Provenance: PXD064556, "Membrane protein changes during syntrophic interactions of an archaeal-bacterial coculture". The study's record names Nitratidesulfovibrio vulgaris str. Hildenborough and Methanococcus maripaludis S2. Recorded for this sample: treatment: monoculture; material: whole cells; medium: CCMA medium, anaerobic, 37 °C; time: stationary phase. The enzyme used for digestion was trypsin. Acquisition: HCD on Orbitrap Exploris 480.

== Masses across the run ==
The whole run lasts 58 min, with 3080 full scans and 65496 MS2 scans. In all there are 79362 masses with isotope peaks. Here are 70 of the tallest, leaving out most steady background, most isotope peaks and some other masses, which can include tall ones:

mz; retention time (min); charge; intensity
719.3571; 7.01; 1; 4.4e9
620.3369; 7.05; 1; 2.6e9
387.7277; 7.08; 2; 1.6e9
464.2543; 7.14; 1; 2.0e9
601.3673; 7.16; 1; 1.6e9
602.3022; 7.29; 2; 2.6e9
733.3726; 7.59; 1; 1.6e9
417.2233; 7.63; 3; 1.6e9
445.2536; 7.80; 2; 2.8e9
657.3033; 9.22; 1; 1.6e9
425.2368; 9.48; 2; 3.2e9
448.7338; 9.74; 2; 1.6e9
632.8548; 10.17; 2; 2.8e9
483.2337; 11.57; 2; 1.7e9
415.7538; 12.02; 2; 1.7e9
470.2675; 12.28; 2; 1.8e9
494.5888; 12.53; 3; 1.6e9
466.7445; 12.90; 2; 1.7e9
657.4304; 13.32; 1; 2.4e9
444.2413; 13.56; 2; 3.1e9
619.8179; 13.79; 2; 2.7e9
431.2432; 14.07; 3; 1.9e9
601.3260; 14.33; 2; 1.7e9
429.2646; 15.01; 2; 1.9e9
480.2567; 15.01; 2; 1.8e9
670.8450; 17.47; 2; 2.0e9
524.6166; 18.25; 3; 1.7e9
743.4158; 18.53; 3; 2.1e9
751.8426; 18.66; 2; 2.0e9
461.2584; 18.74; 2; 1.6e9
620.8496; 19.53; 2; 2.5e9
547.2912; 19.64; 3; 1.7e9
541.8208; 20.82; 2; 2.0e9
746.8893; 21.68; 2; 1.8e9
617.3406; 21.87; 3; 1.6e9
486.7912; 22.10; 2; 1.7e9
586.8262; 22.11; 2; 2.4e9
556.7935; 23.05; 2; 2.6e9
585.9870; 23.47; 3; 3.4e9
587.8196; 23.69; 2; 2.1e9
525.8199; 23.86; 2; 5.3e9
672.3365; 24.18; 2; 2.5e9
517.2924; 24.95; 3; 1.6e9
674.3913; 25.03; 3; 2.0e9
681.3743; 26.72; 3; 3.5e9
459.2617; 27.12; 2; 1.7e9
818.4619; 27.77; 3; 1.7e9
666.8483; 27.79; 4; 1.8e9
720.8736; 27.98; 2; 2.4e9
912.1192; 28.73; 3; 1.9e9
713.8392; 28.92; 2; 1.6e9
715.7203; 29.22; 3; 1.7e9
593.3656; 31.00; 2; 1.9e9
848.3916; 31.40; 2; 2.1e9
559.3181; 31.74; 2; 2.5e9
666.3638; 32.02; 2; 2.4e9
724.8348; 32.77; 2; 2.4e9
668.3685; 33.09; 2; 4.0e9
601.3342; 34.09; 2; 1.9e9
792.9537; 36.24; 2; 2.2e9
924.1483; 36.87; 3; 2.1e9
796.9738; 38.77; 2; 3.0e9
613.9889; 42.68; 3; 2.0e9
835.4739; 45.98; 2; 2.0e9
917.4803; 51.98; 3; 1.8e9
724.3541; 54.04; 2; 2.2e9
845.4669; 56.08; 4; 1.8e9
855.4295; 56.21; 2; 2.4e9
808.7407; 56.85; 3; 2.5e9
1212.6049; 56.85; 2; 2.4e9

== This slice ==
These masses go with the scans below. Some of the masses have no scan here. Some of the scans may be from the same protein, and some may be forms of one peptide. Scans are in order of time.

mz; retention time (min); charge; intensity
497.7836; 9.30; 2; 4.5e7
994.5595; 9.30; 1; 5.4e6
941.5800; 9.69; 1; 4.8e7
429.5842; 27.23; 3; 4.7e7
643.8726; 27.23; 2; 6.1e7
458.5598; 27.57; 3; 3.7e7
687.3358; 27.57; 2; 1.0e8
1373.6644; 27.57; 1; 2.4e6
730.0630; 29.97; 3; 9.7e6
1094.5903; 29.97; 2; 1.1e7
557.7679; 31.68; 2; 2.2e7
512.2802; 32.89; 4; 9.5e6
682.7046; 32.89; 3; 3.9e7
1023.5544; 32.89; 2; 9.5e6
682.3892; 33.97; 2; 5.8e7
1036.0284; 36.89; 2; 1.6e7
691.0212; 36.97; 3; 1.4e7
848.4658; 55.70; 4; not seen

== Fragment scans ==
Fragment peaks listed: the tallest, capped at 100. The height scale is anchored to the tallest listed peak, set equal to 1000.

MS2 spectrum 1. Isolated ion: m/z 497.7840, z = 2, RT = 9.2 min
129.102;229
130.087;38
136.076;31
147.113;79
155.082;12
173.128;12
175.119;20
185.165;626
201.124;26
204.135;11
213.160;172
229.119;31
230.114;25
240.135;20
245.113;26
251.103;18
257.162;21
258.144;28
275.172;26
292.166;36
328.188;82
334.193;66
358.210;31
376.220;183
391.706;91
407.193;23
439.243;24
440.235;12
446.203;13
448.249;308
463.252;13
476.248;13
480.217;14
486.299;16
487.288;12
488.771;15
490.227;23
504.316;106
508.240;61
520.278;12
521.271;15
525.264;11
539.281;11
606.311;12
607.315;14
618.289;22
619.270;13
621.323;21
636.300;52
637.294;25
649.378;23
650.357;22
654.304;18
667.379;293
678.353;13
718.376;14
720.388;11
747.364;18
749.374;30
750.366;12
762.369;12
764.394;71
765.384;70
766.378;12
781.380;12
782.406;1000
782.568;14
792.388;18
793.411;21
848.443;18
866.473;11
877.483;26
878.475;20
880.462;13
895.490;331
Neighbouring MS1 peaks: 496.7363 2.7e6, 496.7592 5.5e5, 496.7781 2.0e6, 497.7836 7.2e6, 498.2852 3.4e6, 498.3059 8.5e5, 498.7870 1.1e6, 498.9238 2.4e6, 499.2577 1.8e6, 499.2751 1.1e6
Annotation: y1 at 147.113 | y2 at 275.172 | y3 at 376.220 | y4 at 504.316 | y5 at 667.379 | y5^2 at 334.193 | y6 at 782.406 | y6^2 at 391.706 | y7 at 895.490 | y7^2 at 448.249 | b2 at 213.160 | b3 at 328.188 | b6 at 720.388 | y1-18 at 129.102 | y1-17 at 130.087 | y2-18 at 257.162 | y2-17 at 258.144 | y3-18 at 358.210 | y4-18 at 486.299 | y4-17 at 487.288 | y5-17 at 650.357 | y6-18 at 764.394 | y6-17 at 765.384 | y7-18 at 877.483 | y7-18^2 at 439.243 | a2 at 185.165 | internal LD-28 at 201.124 | internal LD at 229.119 | internal TQ at 230.114 | internal YK at 292.166 | internal DYK at 407.193 | internal DYKT at 508.240 | internal LDYK at 520.278 | internal YKTQ at 521.271 | immonium Y at 136.076
Shortlist:
1) VLDYKTQK: 99%

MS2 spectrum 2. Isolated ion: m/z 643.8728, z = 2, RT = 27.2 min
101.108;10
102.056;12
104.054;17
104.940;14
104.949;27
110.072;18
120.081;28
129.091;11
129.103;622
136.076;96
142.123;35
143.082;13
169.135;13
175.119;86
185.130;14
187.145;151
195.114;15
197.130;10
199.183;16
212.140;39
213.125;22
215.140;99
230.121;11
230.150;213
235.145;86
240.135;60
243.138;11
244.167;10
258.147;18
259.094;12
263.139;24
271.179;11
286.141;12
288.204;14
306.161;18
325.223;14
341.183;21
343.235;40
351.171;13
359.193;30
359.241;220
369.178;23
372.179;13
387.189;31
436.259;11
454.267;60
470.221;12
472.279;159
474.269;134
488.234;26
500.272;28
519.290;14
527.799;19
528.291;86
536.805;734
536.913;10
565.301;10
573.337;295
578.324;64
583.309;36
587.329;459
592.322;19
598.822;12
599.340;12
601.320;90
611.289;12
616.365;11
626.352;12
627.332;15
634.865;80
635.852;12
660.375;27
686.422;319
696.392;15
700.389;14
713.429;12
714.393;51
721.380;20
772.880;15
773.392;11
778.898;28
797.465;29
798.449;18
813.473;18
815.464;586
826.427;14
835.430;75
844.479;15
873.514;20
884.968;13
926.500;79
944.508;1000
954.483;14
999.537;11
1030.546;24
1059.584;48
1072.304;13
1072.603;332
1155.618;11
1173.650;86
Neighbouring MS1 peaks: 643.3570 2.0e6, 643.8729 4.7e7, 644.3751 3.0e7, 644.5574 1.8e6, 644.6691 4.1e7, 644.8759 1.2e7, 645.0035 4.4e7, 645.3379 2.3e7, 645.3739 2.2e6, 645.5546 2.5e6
Annotation: y1 at 175.119 | y2 at 288.204 | y3 at 359.241 | y4 at 474.269 | y5 at 573.337 | y6 at 686.422 | y7 at 815.464 | y8 at 944.508 | y9 at 1072.603 | y9^2 at 536.805 | y10 at 1173.650 | y10^2 at 587.329 | b2 at 215.140 | b3 at 343.235 | b4 at 472.279 | b5 at 601.320 | b7 at 813.473 | b9 at 999.537 | b9^2 at 500.272 | y2-17 at 271.179 | y8-18 at 926.500 | y9-18^2 at 527.799 | y9-17^2 at 528.291 | y10-18^2 at 578.324 | b2-18 at 197.130 | b3-18 at 325.223 | b4-18 at 454.267 | b5-18 at 583.309 | b6-18 at 696.392 | a2 at 187.145 | precursor-18^2 at 634.865 | internal AL at 185.130 | internal TK-18 at 212.140 | internal TK at 230.150 | internal KE-18 at 240.135 | internal KE at 258.147 | internal EE at 259.094 | internal VDA at 286.141 | internal TKE-18 at 341.183 | internal TKE at 359.193 | internal KEE-18 at 369.178 | internal EEI at 372.179 | internal KEE at 387.189 | internal TKEE at 488.234 | immonium K at 101.108 | immonium E at 102.056
Shortlist:
1) ITKEEIVDALR: 99%

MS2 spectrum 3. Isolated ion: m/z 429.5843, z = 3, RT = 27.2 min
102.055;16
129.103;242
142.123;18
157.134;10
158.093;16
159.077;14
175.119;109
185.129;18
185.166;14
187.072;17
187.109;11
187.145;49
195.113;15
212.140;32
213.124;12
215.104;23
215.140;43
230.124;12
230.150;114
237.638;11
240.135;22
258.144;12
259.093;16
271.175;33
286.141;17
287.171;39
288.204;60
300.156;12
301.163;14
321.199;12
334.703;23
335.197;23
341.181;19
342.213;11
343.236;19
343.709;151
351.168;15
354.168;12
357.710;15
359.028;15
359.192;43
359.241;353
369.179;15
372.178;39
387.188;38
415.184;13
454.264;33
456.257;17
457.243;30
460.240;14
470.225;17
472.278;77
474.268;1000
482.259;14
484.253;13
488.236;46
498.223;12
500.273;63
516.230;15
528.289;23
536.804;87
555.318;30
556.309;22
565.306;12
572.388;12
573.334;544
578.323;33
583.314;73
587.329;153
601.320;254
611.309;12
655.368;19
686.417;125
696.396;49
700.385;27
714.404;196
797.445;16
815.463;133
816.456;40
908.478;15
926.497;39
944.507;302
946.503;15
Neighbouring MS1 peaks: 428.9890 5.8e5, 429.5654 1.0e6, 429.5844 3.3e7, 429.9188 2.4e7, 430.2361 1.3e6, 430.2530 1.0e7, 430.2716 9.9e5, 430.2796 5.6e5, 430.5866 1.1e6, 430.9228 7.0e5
The same neutral mass as scan 2, in a different charge state and at about the same time. Recurring here: scan 2's y3, y4, y5, y6, y7, y8, y9^2 and y10^2.
Annotation: y1 at 175.119 | y2 at 288.204 | y3 at 359.241 | y4 at 474.268 | y4^2 at 237.638 | y5 at 573.334 | y5^2 at 287.171 | y6 at 686.417 | y7 at 815.463 | y8 at 944.507 | y9^2 at 536.804 | y10^2 at 587.329 | b2 at 215.140 | b3 at 343.236 | b4 at 472.278 | b5 at 601.320 | b5^2 at 301.163 | b6 at 714.404 | b9^2 at 500.273 | y1-17 at 158.093 | y2-17 at 271.175 | y3-17 at 342.213 | y4-18 at 456.257 | y4-17 at 457.243 | y5-17 at 556.309 | y6-17^2 at 335.197 | y7-18 at 797.445 | y8-18 at 926.497 | y9-17^2 at 528.289 | y10-18^2 at 578.323 | b4-18 at 454.264 | b5-18 at 583.314 | b6-18 at 696.396 | a2 at 187.145 | internal AL-28 at 157.134 | internal DA-28 at 159.077 | internal AL at 185.129 | internal DA at 187.072 | internal VD-28 at 187.109 | internal TK-18 at 212.140 | internal VD at 215.104 | internal TK at 230.150 | internal KE-18 at 240.135 | internal KE at 258.144 | internal EE at 259.093 | internal VDA at 286.141 | internal DAL at 300.156 | internal TKE-18 at 341.181 | internal EEI-18 at 354.168 | internal TKE at 359.192 | internal KEE-18 at 369.179 | internal EEI at 372.178 | internal KEE at 387.188 | internal TKEE at 488.236 | immonium E at 102.055
Shortlist:
1) ITKEEIVDALR: 99%

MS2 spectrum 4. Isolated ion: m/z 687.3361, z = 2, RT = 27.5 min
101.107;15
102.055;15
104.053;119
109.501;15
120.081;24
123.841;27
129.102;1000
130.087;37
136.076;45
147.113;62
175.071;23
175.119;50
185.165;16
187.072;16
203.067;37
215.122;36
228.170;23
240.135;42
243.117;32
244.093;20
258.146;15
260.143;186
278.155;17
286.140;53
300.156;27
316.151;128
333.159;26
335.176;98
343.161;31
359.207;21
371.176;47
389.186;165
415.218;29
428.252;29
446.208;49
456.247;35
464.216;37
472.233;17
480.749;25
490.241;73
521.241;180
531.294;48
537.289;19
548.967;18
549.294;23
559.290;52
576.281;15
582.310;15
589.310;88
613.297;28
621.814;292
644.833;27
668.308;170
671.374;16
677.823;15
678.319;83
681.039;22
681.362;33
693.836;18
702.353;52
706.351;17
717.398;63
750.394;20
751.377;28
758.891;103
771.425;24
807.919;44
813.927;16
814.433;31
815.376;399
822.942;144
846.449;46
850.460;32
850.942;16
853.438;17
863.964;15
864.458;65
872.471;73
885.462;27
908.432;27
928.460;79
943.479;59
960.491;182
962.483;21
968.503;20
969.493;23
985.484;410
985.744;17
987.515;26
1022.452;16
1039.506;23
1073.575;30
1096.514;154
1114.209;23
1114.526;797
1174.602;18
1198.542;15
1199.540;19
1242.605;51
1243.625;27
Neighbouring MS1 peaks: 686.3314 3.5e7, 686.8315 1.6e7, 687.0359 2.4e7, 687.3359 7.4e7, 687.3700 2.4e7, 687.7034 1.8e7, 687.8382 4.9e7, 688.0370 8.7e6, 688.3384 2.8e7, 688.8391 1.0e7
Annotation: y1 at 147.113 | y2 at 278.155 | y3 at 335.176 | y4 at 464.216 | y5 at 521.241 | y6 at 668.308 | y7 at 815.376 | y8 at 928.460 | y9 at 985.484 | y10 at 1114.526 | y11^2 at 621.814 | b2 at 260.143 | b3 at 389.186 | b4 at 446.208 | b5 at 559.290 | b7 at 853.438 | b10 at 1096.514 | y1-18 at 129.102 | y1-17 at 130.087 | y11-17^2 at 613.297 | b2-17 at 243.117 | b3-18 at 371.176 | a5 at 531.294 | internal EG at 187.072 | internal KE-18 at 240.135 | internal GEG at 244.093 | internal KE at 258.146 | internal EGI at 300.156 | internal KEGI at 428.252 | immonium K at 101.107 | immonium E at 102.055 | immonium M at 104.053 | immonium F at 120.081
Shortlist:
1) MKEGIFFGEGMK: 99%
Apparently also in the isolation window: SDIVKLDNTINEKVWER, charge 3, m/z 687.04; its peaks: y1 at 175.119 | b2 at 203.067 | b3 at 316.151 | b4 at 415.218 | y3 at 490.241 | y4 at 589.310 | b7 at 771.425 | y6 at 846.449 | y7 at 960.491 | y8 at 1073.575

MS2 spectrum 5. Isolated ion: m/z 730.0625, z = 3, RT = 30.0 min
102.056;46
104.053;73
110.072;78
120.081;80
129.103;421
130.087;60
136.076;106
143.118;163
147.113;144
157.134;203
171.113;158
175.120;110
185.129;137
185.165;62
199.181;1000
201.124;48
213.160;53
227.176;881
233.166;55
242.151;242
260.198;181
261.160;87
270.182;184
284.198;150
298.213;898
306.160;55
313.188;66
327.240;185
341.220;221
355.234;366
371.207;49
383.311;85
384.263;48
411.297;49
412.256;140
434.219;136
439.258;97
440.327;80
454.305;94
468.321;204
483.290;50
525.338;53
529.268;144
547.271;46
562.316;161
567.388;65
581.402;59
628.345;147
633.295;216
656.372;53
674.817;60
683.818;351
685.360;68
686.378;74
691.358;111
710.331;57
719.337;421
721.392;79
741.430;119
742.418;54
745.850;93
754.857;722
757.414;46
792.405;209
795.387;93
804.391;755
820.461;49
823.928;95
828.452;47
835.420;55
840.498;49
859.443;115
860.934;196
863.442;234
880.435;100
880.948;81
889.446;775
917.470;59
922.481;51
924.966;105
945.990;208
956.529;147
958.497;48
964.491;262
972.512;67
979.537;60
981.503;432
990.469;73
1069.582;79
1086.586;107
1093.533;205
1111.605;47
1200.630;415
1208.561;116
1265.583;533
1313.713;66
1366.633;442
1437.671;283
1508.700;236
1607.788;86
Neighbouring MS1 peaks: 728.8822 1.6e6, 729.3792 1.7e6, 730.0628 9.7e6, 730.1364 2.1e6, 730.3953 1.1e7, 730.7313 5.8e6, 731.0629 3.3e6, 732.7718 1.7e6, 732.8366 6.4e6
Annotation: y1 at 175.120 | y2 at 306.160 | y3 at 434.219 | y4 at 562.316 | y5 at 691.358 | y6 at 792.405 | y7 at 863.442 | y8 at 964.491 | y9 at 1093.533 | y9^2 at 547.271 | y10 at 1208.561 | y11 at 1265.583 | y11^2 at 633.295 | y12 at 1366.633 | y12^2 at 683.818 | y13 at 1437.671 | y13^2 at 719.337 | y14 at 1508.700 | y14^2 at 754.857 | y15 at 1607.788 | y15^2 at 804.391 | y16^2 at 860.934 | y17^2 at 889.446 | y18^2 at 945.990 | y19^2 at 981.503 | b2 at 227.176 | b3 at 298.213 | b4 at 411.297 | b5 at 468.321 | b6 at 581.402 | y12-18^2 at 674.817 | y13-18^2 at 710.331 | y14-18^2 at 745.850 | y15-18^2 at 795.387 | y17-18^2 at 880.435 | a2 at 199.181 | a5 at 440.327 | internal IG-28 at 143.118 | internal IA-28 at 157.134 | internal IG at 171.113 | internal IA at 185.129 | internal IV-28 at 185.165 | internal IV at 213.160 | internal AIG at 242.151 | internal GIV at 270.182 | internal IGI at 284.198 | internal GIVA at 341.220 | internal IAIG at 355.234 | immonium E at 102.056 | immonium M at 104.053
Shortlist:
1) LIAIGIVAATGDETATEKQMR: 99%
Apparently also in the isolation window: KSLNNVTAQLMAYDEKGDVVLVSAHSK, charge 4, m/z 730.13; its peaks: y1 at 147.113 | y3 at 371.207 | y6 at 628.345 | b6 at 656.372 | y7 at 741.430 | y8 at 840.498

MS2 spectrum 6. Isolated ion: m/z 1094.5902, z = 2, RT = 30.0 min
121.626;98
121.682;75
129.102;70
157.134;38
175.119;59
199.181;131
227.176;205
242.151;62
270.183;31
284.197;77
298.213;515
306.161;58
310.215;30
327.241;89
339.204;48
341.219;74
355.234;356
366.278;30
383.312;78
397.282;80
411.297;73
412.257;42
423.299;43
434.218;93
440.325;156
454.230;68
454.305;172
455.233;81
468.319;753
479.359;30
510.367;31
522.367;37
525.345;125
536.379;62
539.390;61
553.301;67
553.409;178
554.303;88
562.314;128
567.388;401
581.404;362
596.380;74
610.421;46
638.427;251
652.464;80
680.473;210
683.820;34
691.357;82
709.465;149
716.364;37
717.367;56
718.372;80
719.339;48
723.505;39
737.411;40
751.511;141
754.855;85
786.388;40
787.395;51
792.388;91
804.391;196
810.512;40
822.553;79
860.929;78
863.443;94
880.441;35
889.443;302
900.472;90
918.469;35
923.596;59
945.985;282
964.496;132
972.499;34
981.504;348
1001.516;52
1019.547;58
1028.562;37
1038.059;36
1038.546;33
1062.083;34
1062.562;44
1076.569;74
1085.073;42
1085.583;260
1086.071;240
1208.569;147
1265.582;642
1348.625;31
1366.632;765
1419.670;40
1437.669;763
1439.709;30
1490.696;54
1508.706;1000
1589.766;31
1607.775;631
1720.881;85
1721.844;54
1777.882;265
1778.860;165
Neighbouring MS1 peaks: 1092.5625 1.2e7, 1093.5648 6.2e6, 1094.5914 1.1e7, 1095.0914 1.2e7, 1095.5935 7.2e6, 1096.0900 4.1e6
The same neutral mass as scan 5, at another charge and at about the same time. Shared peaks include scan 5's y14, y14^2, y15, y15^2, y16^2, y17^2, y18^2 and y19^2.
Annotation: y1 at 175.119 | y2 at 306.161 | y3 at 434.218 | y4 at 562.314 | y5 at 691.357 | y7 at 863.443 | y8 at 964.496 | y10 at 1208.569 | y11 at 1265.582 | y12 at 1366.632 | y12^2 at 683.820 | y13 at 1437.669 | y13^2 at 719.339 | y14 at 1508.706 | y14^2 at 754.855 | y15 at 1607.775 | y15^2 at 804.391 | y16^2 at 860.929 | y17 at 1777.882 | y17^2 at 889.443 | y18^2 at 945.985 | y19^2 at 981.504 | b2 at 227.176 | b3 at 298.213 | b4 at 411.297 | b5 at 468.319 | b6 at 581.404 | b7 at 680.473 | b8 at 751.511 | b9 at 822.553 | b10 at 923.596 | y12-18 at 1348.625 | y13-18 at 1419.670 | y14-18 at 1490.696 | y15-18 at 1589.766 | y17-18^2 at 880.441 | y19-18^2 at 972.499 | a2 at 199.181 | a5 at 440.325 | a6 at 553.409 | precursor-18^2 at 1085.583 | precursor-17^2 at 1086.071 | internal AIG at 242.151 | internal GIV at 270.183 | internal IGI at 284.197 | internal GIVA at 341.219 | internal IAIG at 355.234
Shortlist:
1) LIAIGIVAATGDETATEKQMR: 99%

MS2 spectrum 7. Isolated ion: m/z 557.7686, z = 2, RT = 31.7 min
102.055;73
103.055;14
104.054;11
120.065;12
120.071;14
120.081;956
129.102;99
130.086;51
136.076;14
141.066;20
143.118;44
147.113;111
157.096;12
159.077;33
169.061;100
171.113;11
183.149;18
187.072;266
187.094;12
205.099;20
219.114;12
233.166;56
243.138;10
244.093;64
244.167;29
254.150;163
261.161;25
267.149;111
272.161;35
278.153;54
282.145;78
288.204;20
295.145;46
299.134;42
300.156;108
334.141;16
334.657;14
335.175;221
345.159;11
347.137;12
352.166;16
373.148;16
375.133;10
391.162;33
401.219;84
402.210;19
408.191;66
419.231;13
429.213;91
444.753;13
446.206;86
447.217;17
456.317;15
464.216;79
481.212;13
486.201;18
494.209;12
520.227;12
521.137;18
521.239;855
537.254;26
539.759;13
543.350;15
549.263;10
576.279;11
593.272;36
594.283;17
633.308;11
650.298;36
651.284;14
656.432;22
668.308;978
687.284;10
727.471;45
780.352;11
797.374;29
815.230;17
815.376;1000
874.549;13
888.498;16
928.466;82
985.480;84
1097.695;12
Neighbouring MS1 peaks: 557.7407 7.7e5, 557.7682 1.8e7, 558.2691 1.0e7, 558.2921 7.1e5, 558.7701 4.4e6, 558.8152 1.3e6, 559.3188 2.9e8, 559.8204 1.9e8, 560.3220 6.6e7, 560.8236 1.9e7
Relative to scan 4, this peptide measures about 259.13 Da lighter. Shared peaks include scan 4's y2, y3, y4, y5, y6, y7, y8 and y9. Shifted by that mass: scan 4's b4 to 187.072 (b2 here), b5 to 300.156 (b3 here).
Annotation: y1 at 147.113 | y2 at 278.153 | y3 at 335.175 | y4 at 464.216 | y5 at 521.239 | y6 at 668.308 | y6^2 at 334.657 | y7 at 815.376 | y7^2 at 408.191 | y8 at 928.466 | y9 at 985.480 | b2 at 187.072 | b3 at 300.156 | b7 at 780.352 | y1-18 at 129.102 | y1-17 at 130.086 | y4-18 at 446.206 | y6-18 at 650.298 | y6-17 at 651.284 | b2-18 at 169.061 | b3-18 at 282.145 | b4-18 at 429.213 | b5-18 at 576.279 | b6-18 at 633.308 | a1 at 102.055 | a2 at 159.077 | a3 at 272.161 | internal GI-28 at 143.118 | internal GI at 171.113 | internal FG at 205.099 | internal IF-28 at 233.166 | internal GEG at 244.093 | internal IF at 261.161 | internal FF-28 at 267.149 | internal FF at 295.145 | internal FGE at 334.141 | internal FFG at 352.166 | internal GEGM at 375.133 | internal FGEG at 391.162 | internal FFGE at 481.212 | immonium M at 104.054 | immonium F at 120.081
Shortlist:
1) EGIFFGEGMK: 99%

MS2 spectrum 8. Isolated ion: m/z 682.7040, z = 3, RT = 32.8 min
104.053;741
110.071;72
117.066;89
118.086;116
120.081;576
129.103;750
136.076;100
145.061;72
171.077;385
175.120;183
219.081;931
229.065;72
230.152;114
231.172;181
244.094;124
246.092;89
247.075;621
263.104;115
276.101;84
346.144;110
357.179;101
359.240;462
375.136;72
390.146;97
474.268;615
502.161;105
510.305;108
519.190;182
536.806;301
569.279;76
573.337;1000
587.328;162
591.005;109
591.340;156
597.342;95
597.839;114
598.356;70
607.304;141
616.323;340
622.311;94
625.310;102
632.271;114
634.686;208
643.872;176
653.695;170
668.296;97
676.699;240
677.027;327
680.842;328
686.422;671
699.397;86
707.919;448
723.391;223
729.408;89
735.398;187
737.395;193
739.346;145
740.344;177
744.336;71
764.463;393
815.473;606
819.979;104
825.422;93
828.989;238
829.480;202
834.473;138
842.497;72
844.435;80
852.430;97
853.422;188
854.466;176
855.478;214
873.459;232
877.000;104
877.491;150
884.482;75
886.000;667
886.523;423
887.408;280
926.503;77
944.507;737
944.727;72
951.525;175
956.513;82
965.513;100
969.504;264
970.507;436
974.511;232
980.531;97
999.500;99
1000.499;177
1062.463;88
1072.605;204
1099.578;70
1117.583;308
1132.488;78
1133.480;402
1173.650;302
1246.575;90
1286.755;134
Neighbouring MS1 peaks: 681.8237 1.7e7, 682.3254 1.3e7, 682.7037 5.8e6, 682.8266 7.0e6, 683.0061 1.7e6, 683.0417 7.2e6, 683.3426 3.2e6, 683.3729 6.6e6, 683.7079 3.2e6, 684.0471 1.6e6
Compared with scan 3, this peptide measures about 759.36 Da heavier. Shared peaks include scan 3's y3, y4, y5, y6, y7, y8, y9^2 and y10^2. Moved by the same mass, divided by the ion's charge: that scan's b2 to 974.511 (b9 here), b5^2 to 680.842 (b12^2 here).
Annotation: y1 at 175.120 | y3 at 359.240 | y4 at 474.268 | y5 at 573.337 | y6 at 686.422 | y7 at 815.473 | y8 at 944.507 | y9 at 1072.605 | y9^2 at 536.806 | y10 at 1173.650 | y10^2 at 587.328 | y11^2 at 643.872 | y12^2 at 707.919 | y13^2 at 764.463 | y14^2 at 828.989 | y15^2 at 886.000 | y15^3 at 591.005 | y16^2 at 951.525 | y16^3 at 634.686 | y17^3 at 653.695 | b2 at 145.061 | b3 at 276.101 | b4 at 390.146 | b5 at 519.190 | b6 at 632.271 | b8 at 873.459 | b9 at 974.511 | b11^2 at 616.323 | b12^2 at 680.842 | b13^2 at 737.395 | b15^2 at 844.435 | y8-18 at 926.503 | y12-17^2 at 699.397 | y14-18^2 at 819.979 | y15-18^2 at 877.000 | y15-17^2 at 877.491 | b5-17 at 502.161 | a2 at 117.066 | precursor-18^3 at 676.699 | precursor-17^3 at 677.027 | internal TK at 230.152 | internal NE at 244.094 | internal MN at 246.092 | internal NEL at 357.179 | internal MNE at 375.136 | immonium M at 104.053 | y15^3 iso1 at 591.340
Shortlist:
1) SGMNELKITKEEIVDALR: 99%

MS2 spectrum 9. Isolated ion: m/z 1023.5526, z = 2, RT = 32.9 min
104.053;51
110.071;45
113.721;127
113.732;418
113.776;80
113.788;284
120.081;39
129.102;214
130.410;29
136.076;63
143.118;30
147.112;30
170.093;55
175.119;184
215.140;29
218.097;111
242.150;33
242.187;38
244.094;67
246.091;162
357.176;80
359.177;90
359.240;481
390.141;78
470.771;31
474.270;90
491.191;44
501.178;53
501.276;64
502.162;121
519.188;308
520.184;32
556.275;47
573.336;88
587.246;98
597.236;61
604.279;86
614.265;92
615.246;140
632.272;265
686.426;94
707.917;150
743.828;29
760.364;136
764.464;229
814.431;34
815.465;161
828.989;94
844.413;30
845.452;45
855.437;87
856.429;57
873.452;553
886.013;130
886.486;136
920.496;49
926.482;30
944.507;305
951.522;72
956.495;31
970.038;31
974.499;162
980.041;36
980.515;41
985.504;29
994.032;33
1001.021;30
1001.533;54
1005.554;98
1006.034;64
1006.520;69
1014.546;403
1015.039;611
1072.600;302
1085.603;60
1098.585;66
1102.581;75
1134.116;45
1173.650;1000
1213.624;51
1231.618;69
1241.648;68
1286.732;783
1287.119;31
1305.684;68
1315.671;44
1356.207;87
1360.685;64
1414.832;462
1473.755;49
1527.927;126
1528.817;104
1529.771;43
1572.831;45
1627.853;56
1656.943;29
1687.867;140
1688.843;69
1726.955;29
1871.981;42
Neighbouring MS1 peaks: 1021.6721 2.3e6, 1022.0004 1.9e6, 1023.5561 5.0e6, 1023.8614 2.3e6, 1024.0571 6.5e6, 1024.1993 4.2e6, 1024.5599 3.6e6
The same neutral mass as scan 8, in a different charge state and at about the same time. Shared peaks include that scan's y8, y9, y10, y12^2, y13^2, y14^2, y15^2 and y16^2.
Annotation: y1 at 175.119 | y3 at 359.240 | y4 at 474.270 | y5 at 573.336 | y6 at 686.426 | y7 at 815.465 | y8 at 944.507 | y9 at 1072.600 | y10 at 1173.650 | y11 at 1286.732 | y12 at 1414.832 | y12^2 at 707.917 | y13 at 1527.927 | y13^2 at 764.464 | y14 at 1656.943 | y14^2 at 828.989 | y15^2 at 886.013 | y16^2 at 951.522 | y17^2 at 980.041 | b4 at 390.141 | b5 at 519.188 | b6 at 632.272 | b7 at 760.364 | b8 at 873.452 | b9 at 974.499 | b10 at 1102.581 | b12 at 1360.685 | b13 at 1473.755 | b14 at 1572.831 | b15 at 1687.867 | b17 at 1871.981 | b5-18 at 501.178 | b5-17 at 502.162 | b6-18 at 614.265 | b6-17 at 615.246 | b8-18 at 855.437 | b8-17 at 856.429 | b9-18 at 956.495 | b11-18 at 1213.624 | a5 at 491.191 | a6 at 604.279 | a8 at 845.452 | precursor-18^2 at 1014.546 | precursor-17^2 at 1015.039 | internal IT at 215.140 | internal LK at 242.187 | internal NE at 244.094 | internal NEL at 357.176 | immonium M at 104.053
Shortlist:
1) SGMNELKITKEEIVDALR: 99%
Apparently also in the isolation window: NMITGASQADAAVLVVNVDDAKSGIQPQTR, charge 3, m/z 1023.86; its peaks: b2 at 246.091 | b3 at 359.177 | y4 at 501.276 | y10 at 1085.603 | y12 at 1315.671 | y15 at 1627.853

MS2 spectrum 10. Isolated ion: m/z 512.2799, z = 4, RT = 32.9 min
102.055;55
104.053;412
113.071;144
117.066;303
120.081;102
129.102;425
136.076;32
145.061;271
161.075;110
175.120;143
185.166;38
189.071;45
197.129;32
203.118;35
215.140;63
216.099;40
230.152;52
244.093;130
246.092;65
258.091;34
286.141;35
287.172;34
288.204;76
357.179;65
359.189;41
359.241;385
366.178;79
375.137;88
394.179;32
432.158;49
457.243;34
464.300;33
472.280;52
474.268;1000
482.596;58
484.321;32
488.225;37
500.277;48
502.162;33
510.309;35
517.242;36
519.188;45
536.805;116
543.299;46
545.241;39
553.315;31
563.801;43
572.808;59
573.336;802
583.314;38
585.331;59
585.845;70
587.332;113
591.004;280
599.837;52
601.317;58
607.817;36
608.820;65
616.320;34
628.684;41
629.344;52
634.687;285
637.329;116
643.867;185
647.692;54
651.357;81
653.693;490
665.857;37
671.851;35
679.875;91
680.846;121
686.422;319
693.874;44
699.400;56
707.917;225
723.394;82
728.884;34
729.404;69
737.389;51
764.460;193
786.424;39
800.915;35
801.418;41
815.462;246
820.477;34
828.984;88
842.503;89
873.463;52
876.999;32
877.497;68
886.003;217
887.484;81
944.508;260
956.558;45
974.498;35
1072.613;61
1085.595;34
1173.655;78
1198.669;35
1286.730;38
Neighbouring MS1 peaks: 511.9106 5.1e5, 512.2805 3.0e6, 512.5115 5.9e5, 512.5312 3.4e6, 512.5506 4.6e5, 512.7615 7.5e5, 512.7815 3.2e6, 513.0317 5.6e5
The same neutral mass as scan 9, in a different charge state and at about the same time. Shared peaks include scan 9's y8, y9, y10, y11, y12^2, y13^2, y14^2 and y15^2.
Annotation: y1 at 175.120 | y2 at 288.204 | y3 at 359.241 | y4 at 474.268 | y5 at 573.336 | y5^2 at 287.172 | y6 at 686.422 | y7 at 815.462 | y8 at 944.508 | y9 at 1072.613 | y9^2 at 536.805 | y10 at 1173.655 | y10^2 at 587.332 | y11 at 1286.730 | y11^2 at 643.867 | y12^2 at 707.917 | y12^3 at 472.280 | y13^2 at 764.460 | y14^2 at 828.984 | y15^2 at 886.003 | y15^3 at 591.004 | y16^3 at 634.687 | y17^3 at 653.693 | b2 at 145.061 | b5 at 519.188 | b8 at 873.463 | b9 at 974.498 | b11^2 at 616.320 | b12^2 at 680.846 | b13^2 at 737.389 | y4-17 at 457.243 | y12-17^2 at 699.400 | y14-17^2 at 820.477 | y15-18^2 at 876.999 | y15-17^2 at 877.497 | b3-18 at 258.091 | b5-17 at 502.162 | b11-17^2 at 607.817 | a2 at 117.066 | internal GM-28 at 161.075 | internal GM at 189.071 | internal IT-18 at 197.129 | internal IT at 215.140 | internal NE-28 at 216.099 | internal TK at 230.152 | internal NE at 244.093 | internal MN at 246.092 | internal VDA at 286.141 | internal NEL at 357.179 | internal MNE at 375.137 | internal GMNE at 432.158 | immonium E at 102.055 | immonium M at 104.053
Shortlist:
1) SGMNELKITKEEIVDALR: 99%

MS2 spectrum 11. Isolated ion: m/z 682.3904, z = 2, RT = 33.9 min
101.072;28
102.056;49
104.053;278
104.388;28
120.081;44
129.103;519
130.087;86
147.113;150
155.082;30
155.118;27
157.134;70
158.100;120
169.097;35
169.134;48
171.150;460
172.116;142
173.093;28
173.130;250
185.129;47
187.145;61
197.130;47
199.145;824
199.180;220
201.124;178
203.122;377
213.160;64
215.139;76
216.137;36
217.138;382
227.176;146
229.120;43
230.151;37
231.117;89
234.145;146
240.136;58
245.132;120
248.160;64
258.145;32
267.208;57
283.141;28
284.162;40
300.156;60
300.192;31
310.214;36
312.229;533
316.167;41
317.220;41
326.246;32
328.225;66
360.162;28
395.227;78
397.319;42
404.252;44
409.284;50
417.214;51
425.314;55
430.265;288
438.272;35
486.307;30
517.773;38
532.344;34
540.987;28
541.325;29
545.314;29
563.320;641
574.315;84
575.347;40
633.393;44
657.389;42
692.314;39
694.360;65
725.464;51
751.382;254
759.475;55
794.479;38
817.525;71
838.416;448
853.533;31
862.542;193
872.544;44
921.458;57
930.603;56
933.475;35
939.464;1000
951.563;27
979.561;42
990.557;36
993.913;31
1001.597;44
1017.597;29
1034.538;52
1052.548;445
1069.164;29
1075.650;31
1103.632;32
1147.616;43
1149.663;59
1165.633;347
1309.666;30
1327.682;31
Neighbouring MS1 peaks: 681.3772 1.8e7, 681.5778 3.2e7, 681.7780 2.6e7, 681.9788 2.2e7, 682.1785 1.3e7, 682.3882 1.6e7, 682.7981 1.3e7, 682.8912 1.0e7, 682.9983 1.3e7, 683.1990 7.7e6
Annotation: y1 at 147.113 | y2 at 248.160 | y3 at 395.227 | y5 at 563.320 | y6 at 694.360 | y7 at 751.382 | y8 at 838.416 | y9 at 939.464 | y10 at 1052.548 | y11 at 1165.633 | b2 at 199.145 | b3 at 312.229 | b4 at 425.314 | y1-18 at 129.103 | y1-17 at 130.087 | y2-18 at 230.151 | y5-18 at 545.314 | y9-18 at 921.458 | y10-18 at 1034.538 | y10-18^2 at 517.773 | y11-18 at 1147.616 | y11-18^2 at 574.315 | a2 at 171.150 | a4 at 397.319 | internal PA at 169.097 | internal LT-28 at 187.145 | internal LT-18 at 197.130 | internal LL-28 at 199.180 | internal VL at 213.160 | internal LT at 215.139 | internal LL at 227.176 | internal LLT-18 at 310.214 | internal PAF at 316.167 | internal VLL at 326.246 | internal LLT at 328.225 | internal PAFT at 417.214 | immonium M at 104.053 | immonium F at 120.081
Shortlist:
1) VVLLTSGMPAFTK: 99%

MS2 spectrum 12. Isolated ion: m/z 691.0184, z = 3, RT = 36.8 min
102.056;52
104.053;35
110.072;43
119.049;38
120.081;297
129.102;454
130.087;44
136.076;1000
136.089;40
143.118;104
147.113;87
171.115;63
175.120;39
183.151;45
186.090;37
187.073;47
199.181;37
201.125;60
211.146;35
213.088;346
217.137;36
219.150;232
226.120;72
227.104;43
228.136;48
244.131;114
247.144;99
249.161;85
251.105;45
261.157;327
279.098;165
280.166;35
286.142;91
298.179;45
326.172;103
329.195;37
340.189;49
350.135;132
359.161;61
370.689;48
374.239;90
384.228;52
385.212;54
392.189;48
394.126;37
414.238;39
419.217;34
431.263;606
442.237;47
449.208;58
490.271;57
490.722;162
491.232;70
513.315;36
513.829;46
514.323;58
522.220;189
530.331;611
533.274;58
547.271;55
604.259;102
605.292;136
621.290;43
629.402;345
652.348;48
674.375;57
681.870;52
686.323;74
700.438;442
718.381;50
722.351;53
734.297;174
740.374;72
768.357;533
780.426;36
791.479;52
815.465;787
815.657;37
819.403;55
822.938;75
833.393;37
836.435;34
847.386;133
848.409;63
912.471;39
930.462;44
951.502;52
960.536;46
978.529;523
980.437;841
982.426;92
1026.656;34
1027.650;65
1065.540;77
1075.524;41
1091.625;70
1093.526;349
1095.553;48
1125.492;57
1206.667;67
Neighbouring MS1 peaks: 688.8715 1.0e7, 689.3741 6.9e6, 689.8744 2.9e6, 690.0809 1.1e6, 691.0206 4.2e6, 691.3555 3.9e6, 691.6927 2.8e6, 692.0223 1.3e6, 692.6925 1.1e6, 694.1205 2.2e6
Annotation: y1 at 147.113 | y2 at 261.157 | y3 at 374.239 | y4 at 431.263 | y5 at 530.331 | y6 at 629.402 | y7 at 700.438 | y8 at 815.465 | y9 at 978.529 | y10 at 1091.625 | y12^2 at 652.348 | b2 at 247.144 | b4 at 490.271 | b5 at 605.292 | b6 at 768.357 | b8 at 980.437 | b8^2 at 490.722 | b9 at 1093.526 | b9^2 at 547.271 | y1-18 at 129.102 | y1-17 at 130.087 | y2-17 at 244.131 | y4-17 at 414.238 | b9-18 at 1075.524 | a2 at 219.150 | internal AV-28 at 143.118 | internal AV at 171.115 | internal DA at 187.073 | internal PD at 213.088 | internal LN at 228.136 | internal DY-28 at 251.105 | internal DY at 279.098 | internal DAV at 286.142 | internal PDI at 326.172 | internal YDA at 350.135 | internal VGLN at 384.228 | internal DAVV at 385.212 | internal DDY at 394.126 | internal YDAV at 449.208 | internal KDDY at 522.220 | internal PDIYD at 604.259 | immonium F at 120.081 | immonium Y at 136.076
Shortlist:
1) FVKDDYPDIYDAVVGLNK: 99%

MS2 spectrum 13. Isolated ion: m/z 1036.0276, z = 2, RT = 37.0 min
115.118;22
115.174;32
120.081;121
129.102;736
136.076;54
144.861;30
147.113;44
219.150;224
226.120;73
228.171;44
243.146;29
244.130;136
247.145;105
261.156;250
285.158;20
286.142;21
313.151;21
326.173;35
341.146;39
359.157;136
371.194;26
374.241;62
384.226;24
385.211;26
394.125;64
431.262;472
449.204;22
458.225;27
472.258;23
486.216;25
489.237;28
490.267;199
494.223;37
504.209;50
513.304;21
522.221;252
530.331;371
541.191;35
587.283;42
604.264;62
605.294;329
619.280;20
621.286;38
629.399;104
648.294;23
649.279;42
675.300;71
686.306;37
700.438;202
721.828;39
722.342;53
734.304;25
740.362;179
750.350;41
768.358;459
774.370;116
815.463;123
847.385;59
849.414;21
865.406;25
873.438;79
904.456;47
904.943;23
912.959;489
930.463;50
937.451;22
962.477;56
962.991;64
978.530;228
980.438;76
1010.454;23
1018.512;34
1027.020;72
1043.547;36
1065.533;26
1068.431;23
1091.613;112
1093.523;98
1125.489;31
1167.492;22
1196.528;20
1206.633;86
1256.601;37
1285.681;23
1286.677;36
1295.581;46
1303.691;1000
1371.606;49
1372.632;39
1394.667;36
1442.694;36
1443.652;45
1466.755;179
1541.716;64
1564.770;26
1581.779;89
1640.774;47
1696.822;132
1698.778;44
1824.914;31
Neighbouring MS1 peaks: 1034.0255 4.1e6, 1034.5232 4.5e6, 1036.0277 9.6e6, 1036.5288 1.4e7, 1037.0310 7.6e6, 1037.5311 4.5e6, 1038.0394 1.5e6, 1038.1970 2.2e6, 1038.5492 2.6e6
The same neutral mass as scan 12, in a different charge state and at about the same time. The peaks in common include that scan's y3, y4, y5, y6, y7, y8, y9 and y10.
Annotation: y1 at 147.113 | y2 at 261.156 | y3 at 374.241 | y4 at 431.262 | y5 at 530.331 | y6 at 629.399 | y7 at 700.438 | y8 at 815.463 | y9 at 978.530 | y10 at 1091.613 | y11 at 1206.633 | y12 at 1303.691 | y13 at 1466.755 | y14 at 1581.779 | y15 at 1696.822 | y16 at 1824.914 | y16^2 at 912.959 | b2 at 247.145 | b4 at 490.267 | b5 at 605.294 | b6 at 768.358 | b7 at 865.406 | b8 at 980.438 | b9 at 1093.523 | b11 at 1371.606 | b11^2 at 686.306 | b12^2 at 721.828 | b13 at 1541.716 | b14 at 1640.774 | b15^2 at 849.414 | y1-18 at 129.102 | y2-18 at 243.146 | y2-17 at 244.130 | y5-17 at 513.304 | y12-18 at 1285.681 | y12-17 at 1286.677 | y14-17 at 1564.770 | b4-18 at 472.258 | b5-18 at 587.283 | b6-18 at 750.350 | a2 at 219.150 | a6 at 740.362 | a9 at 1065.533 | precursor-18^2 at 1027.020 | internal VK at 228.171 | internal GLN at 285.158 | internal DAV at 286.142 | internal PDI at 326.173 | internal KDD at 359.157 | internal VGLN at 384.226 | internal DAVV at 385.211 | internal DDY at 394.125 | internal YDAV at 449.204 | internal VKDD at 458.225 | internal YPDI at 489.237 | internal KDDY at 522.221 | internal PDIYD at 604.264 | internal PDIYDA at 675.300 | immonium F at 120.081 | immonium Y at 136.076
Shortlist:
1) FVKDDYPDIYDAVVGLNK: 99%

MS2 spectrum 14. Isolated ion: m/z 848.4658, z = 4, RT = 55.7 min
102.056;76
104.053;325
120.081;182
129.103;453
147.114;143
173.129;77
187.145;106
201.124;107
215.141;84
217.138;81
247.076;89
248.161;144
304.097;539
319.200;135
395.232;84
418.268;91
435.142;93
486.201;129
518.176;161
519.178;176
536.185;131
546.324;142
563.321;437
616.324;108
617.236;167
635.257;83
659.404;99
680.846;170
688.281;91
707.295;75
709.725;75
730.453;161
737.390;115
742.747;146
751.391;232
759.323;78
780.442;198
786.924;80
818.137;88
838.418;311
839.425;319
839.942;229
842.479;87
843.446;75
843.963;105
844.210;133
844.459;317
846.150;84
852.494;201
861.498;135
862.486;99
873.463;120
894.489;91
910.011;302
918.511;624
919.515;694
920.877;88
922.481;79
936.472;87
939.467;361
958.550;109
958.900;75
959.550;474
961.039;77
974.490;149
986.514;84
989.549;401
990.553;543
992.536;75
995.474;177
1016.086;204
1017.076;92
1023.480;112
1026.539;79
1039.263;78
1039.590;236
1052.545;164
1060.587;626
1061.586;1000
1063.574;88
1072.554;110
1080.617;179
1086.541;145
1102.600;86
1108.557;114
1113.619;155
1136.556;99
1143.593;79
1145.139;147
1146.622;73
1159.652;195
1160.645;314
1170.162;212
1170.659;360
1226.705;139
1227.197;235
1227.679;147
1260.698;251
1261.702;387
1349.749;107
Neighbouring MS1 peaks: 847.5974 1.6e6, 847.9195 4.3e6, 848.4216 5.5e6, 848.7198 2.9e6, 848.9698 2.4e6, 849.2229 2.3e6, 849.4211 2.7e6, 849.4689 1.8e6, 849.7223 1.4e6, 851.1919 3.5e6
Compared with scan 10, this peptide measures about 1344.74 Da heavier. Recurring here: that scan's b8, b11^2, b12^2 and b13^2. Shifted by that mass, divided by the ion's charge: scan 10's y5^2 to 959.550 (y18^2 here), y15^3 to 1039.263 (y28^3 here).
Annotation: y1 at 147.114 | y2 at 248.161 | y3 at 395.232 | y5 at 563.321 | y7 at 751.391 | y8 at 838.418 | y9 at 939.467 | y10 at 1052.545 | y16^2 at 852.494 | y17^2 at 910.011 | y18^2 at 959.550 | y19^2 at 1016.086 | y20^2 at 1080.617 | y21^2 at 1145.139 | y28^3 at 1039.263 | b8 at 873.463 | b10 at 1102.600 | b11^2 at 616.324 | b12^2 at 680.846 | b13^2 at 737.390 | b14^2 at 786.924 | b19^3 at 709.725 | b20^2 at 1113.619 | b20^3 at 742.747 | b21^2 at 1170.162 | b21^3 at 780.442 | b22^2 at 1226.705 | b22^3 at 818.137 | y1-18 at 129.103 | precursor-18^4 at 843.963 | precursor-17^4 at 844.210 | immonium E at 102.056 | immonium M at 104.053 | immonium F at 120.081 | y8 iso1 at 839.425 | precursor-17^4 iso1 at 844.459 | y28^3 iso1 at 1039.590 | b21^2 iso1 at 1170.659 | b22^2 iso1 at 1227.197
Shortlist:
1) SGMNELKITKEEIVDALRVVLLTSGMPAFTK: 99%
Apparently also in the isolation window: DMGMTVAAGMAIQVTAK, charge 2, m/z 847.92; its peaks: b2 at 247.076 | b3 at 304.097 | y3 at 319.200 | y4 at 418.268 | b4 at 435.142 | b5 at 536.185 | b6 at 635.257 | y7 at 730.453 | y9 at 918.511 | y10 at 989.549 | y11 at 1060.587 | y12 at 1159.652 | y13 at 1260.698

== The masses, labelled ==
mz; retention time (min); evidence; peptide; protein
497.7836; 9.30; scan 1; VLDYKTQK; Carboxymuconolactone decarboxylase-like domain-containing protein (Q6LY37)
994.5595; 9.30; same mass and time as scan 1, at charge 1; VLDYKTQK; Carboxymuconolactone decarboxylase-like domain-containing protein (Q6LY37)
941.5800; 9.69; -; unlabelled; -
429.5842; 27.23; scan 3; ITKEEIVDALR; Carboxymuconolactone decarboxylase-like domain-containing protein (Q6LY37)
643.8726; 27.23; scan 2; ITKEEIVDALR; Carboxymuconolactone decarboxylase-like domain-containing protein (Q6LY37)
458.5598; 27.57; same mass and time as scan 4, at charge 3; MKEGIFFGEGMK; Carboxymuconolactone decarboxylase-like domain-containing protein (Q6LY37)
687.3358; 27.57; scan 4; MKEGIFFGEGMK; Carboxymuconolactone decarboxylase-like domain-containing protein (Q6LY37)
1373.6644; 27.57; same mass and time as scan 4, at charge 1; MKEGIFFGEGMK; Carboxymuconolactone decarboxylase-like domain-containing protein (Q6LY37)
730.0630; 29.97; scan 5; LIAIGIVAATGDETATEKQMR; Carboxymuconolactone decarboxylase-like domain-containing protein (Q6LY37)
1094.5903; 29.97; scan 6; LIAIGIVAATGDETATEKQMR; Carboxymuconolactone decarboxylase-like domain-containing protein (Q6LY37)
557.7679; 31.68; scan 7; EGIFFGEGMK; Carboxymuconolactone decarboxylase-like domain-containing protein (Q6LY37)
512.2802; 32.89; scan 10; SGMNELKITKEEIVDALR; Carboxymuconolactone decarboxylase-like domain-containing protein (Q6LY37)
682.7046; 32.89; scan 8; SGMNELKITKEEIVDALR; Carboxymuconolactone decarboxylase-like domain-containing protein (Q6LY37)
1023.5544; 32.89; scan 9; SGMNELKITKEEIVDALR; Carboxymuconolactone decarboxylase-like domain-containing protein (Q6LY37)
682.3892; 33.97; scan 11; VVLLTSGMPAFTK; Carboxymuconolactone decarboxylase-like domain-containing protein (Q6LY37)
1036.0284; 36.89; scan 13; FVKDDYPDIYDAVVGLNK; Carboxymuconolactone decarboxylase-like domain-containing protein (Q6LY37)
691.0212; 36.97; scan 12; FVKDDYPDIYDAVVGLNK; Carboxymuconolactone decarboxylase-like domain-containing protein (Q6LY37)
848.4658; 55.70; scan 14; SGMNELKITKEEIVDALRVVLLTSGMPAFTK; Carboxymuconolactone decarboxylase-like domain-containing protein (Q6LY37)

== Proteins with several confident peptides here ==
- Scans 1, 2, 3, 4, 5, 6, 7, 8, 9, 10, 11, 12, 13 and 14: 9 peptides of Carboxymuconolactone decarboxylase-like domain-containing protein (MMP1156, Q6LY37). These scans cover residues 1-30 and 37-96 of its 104 residues.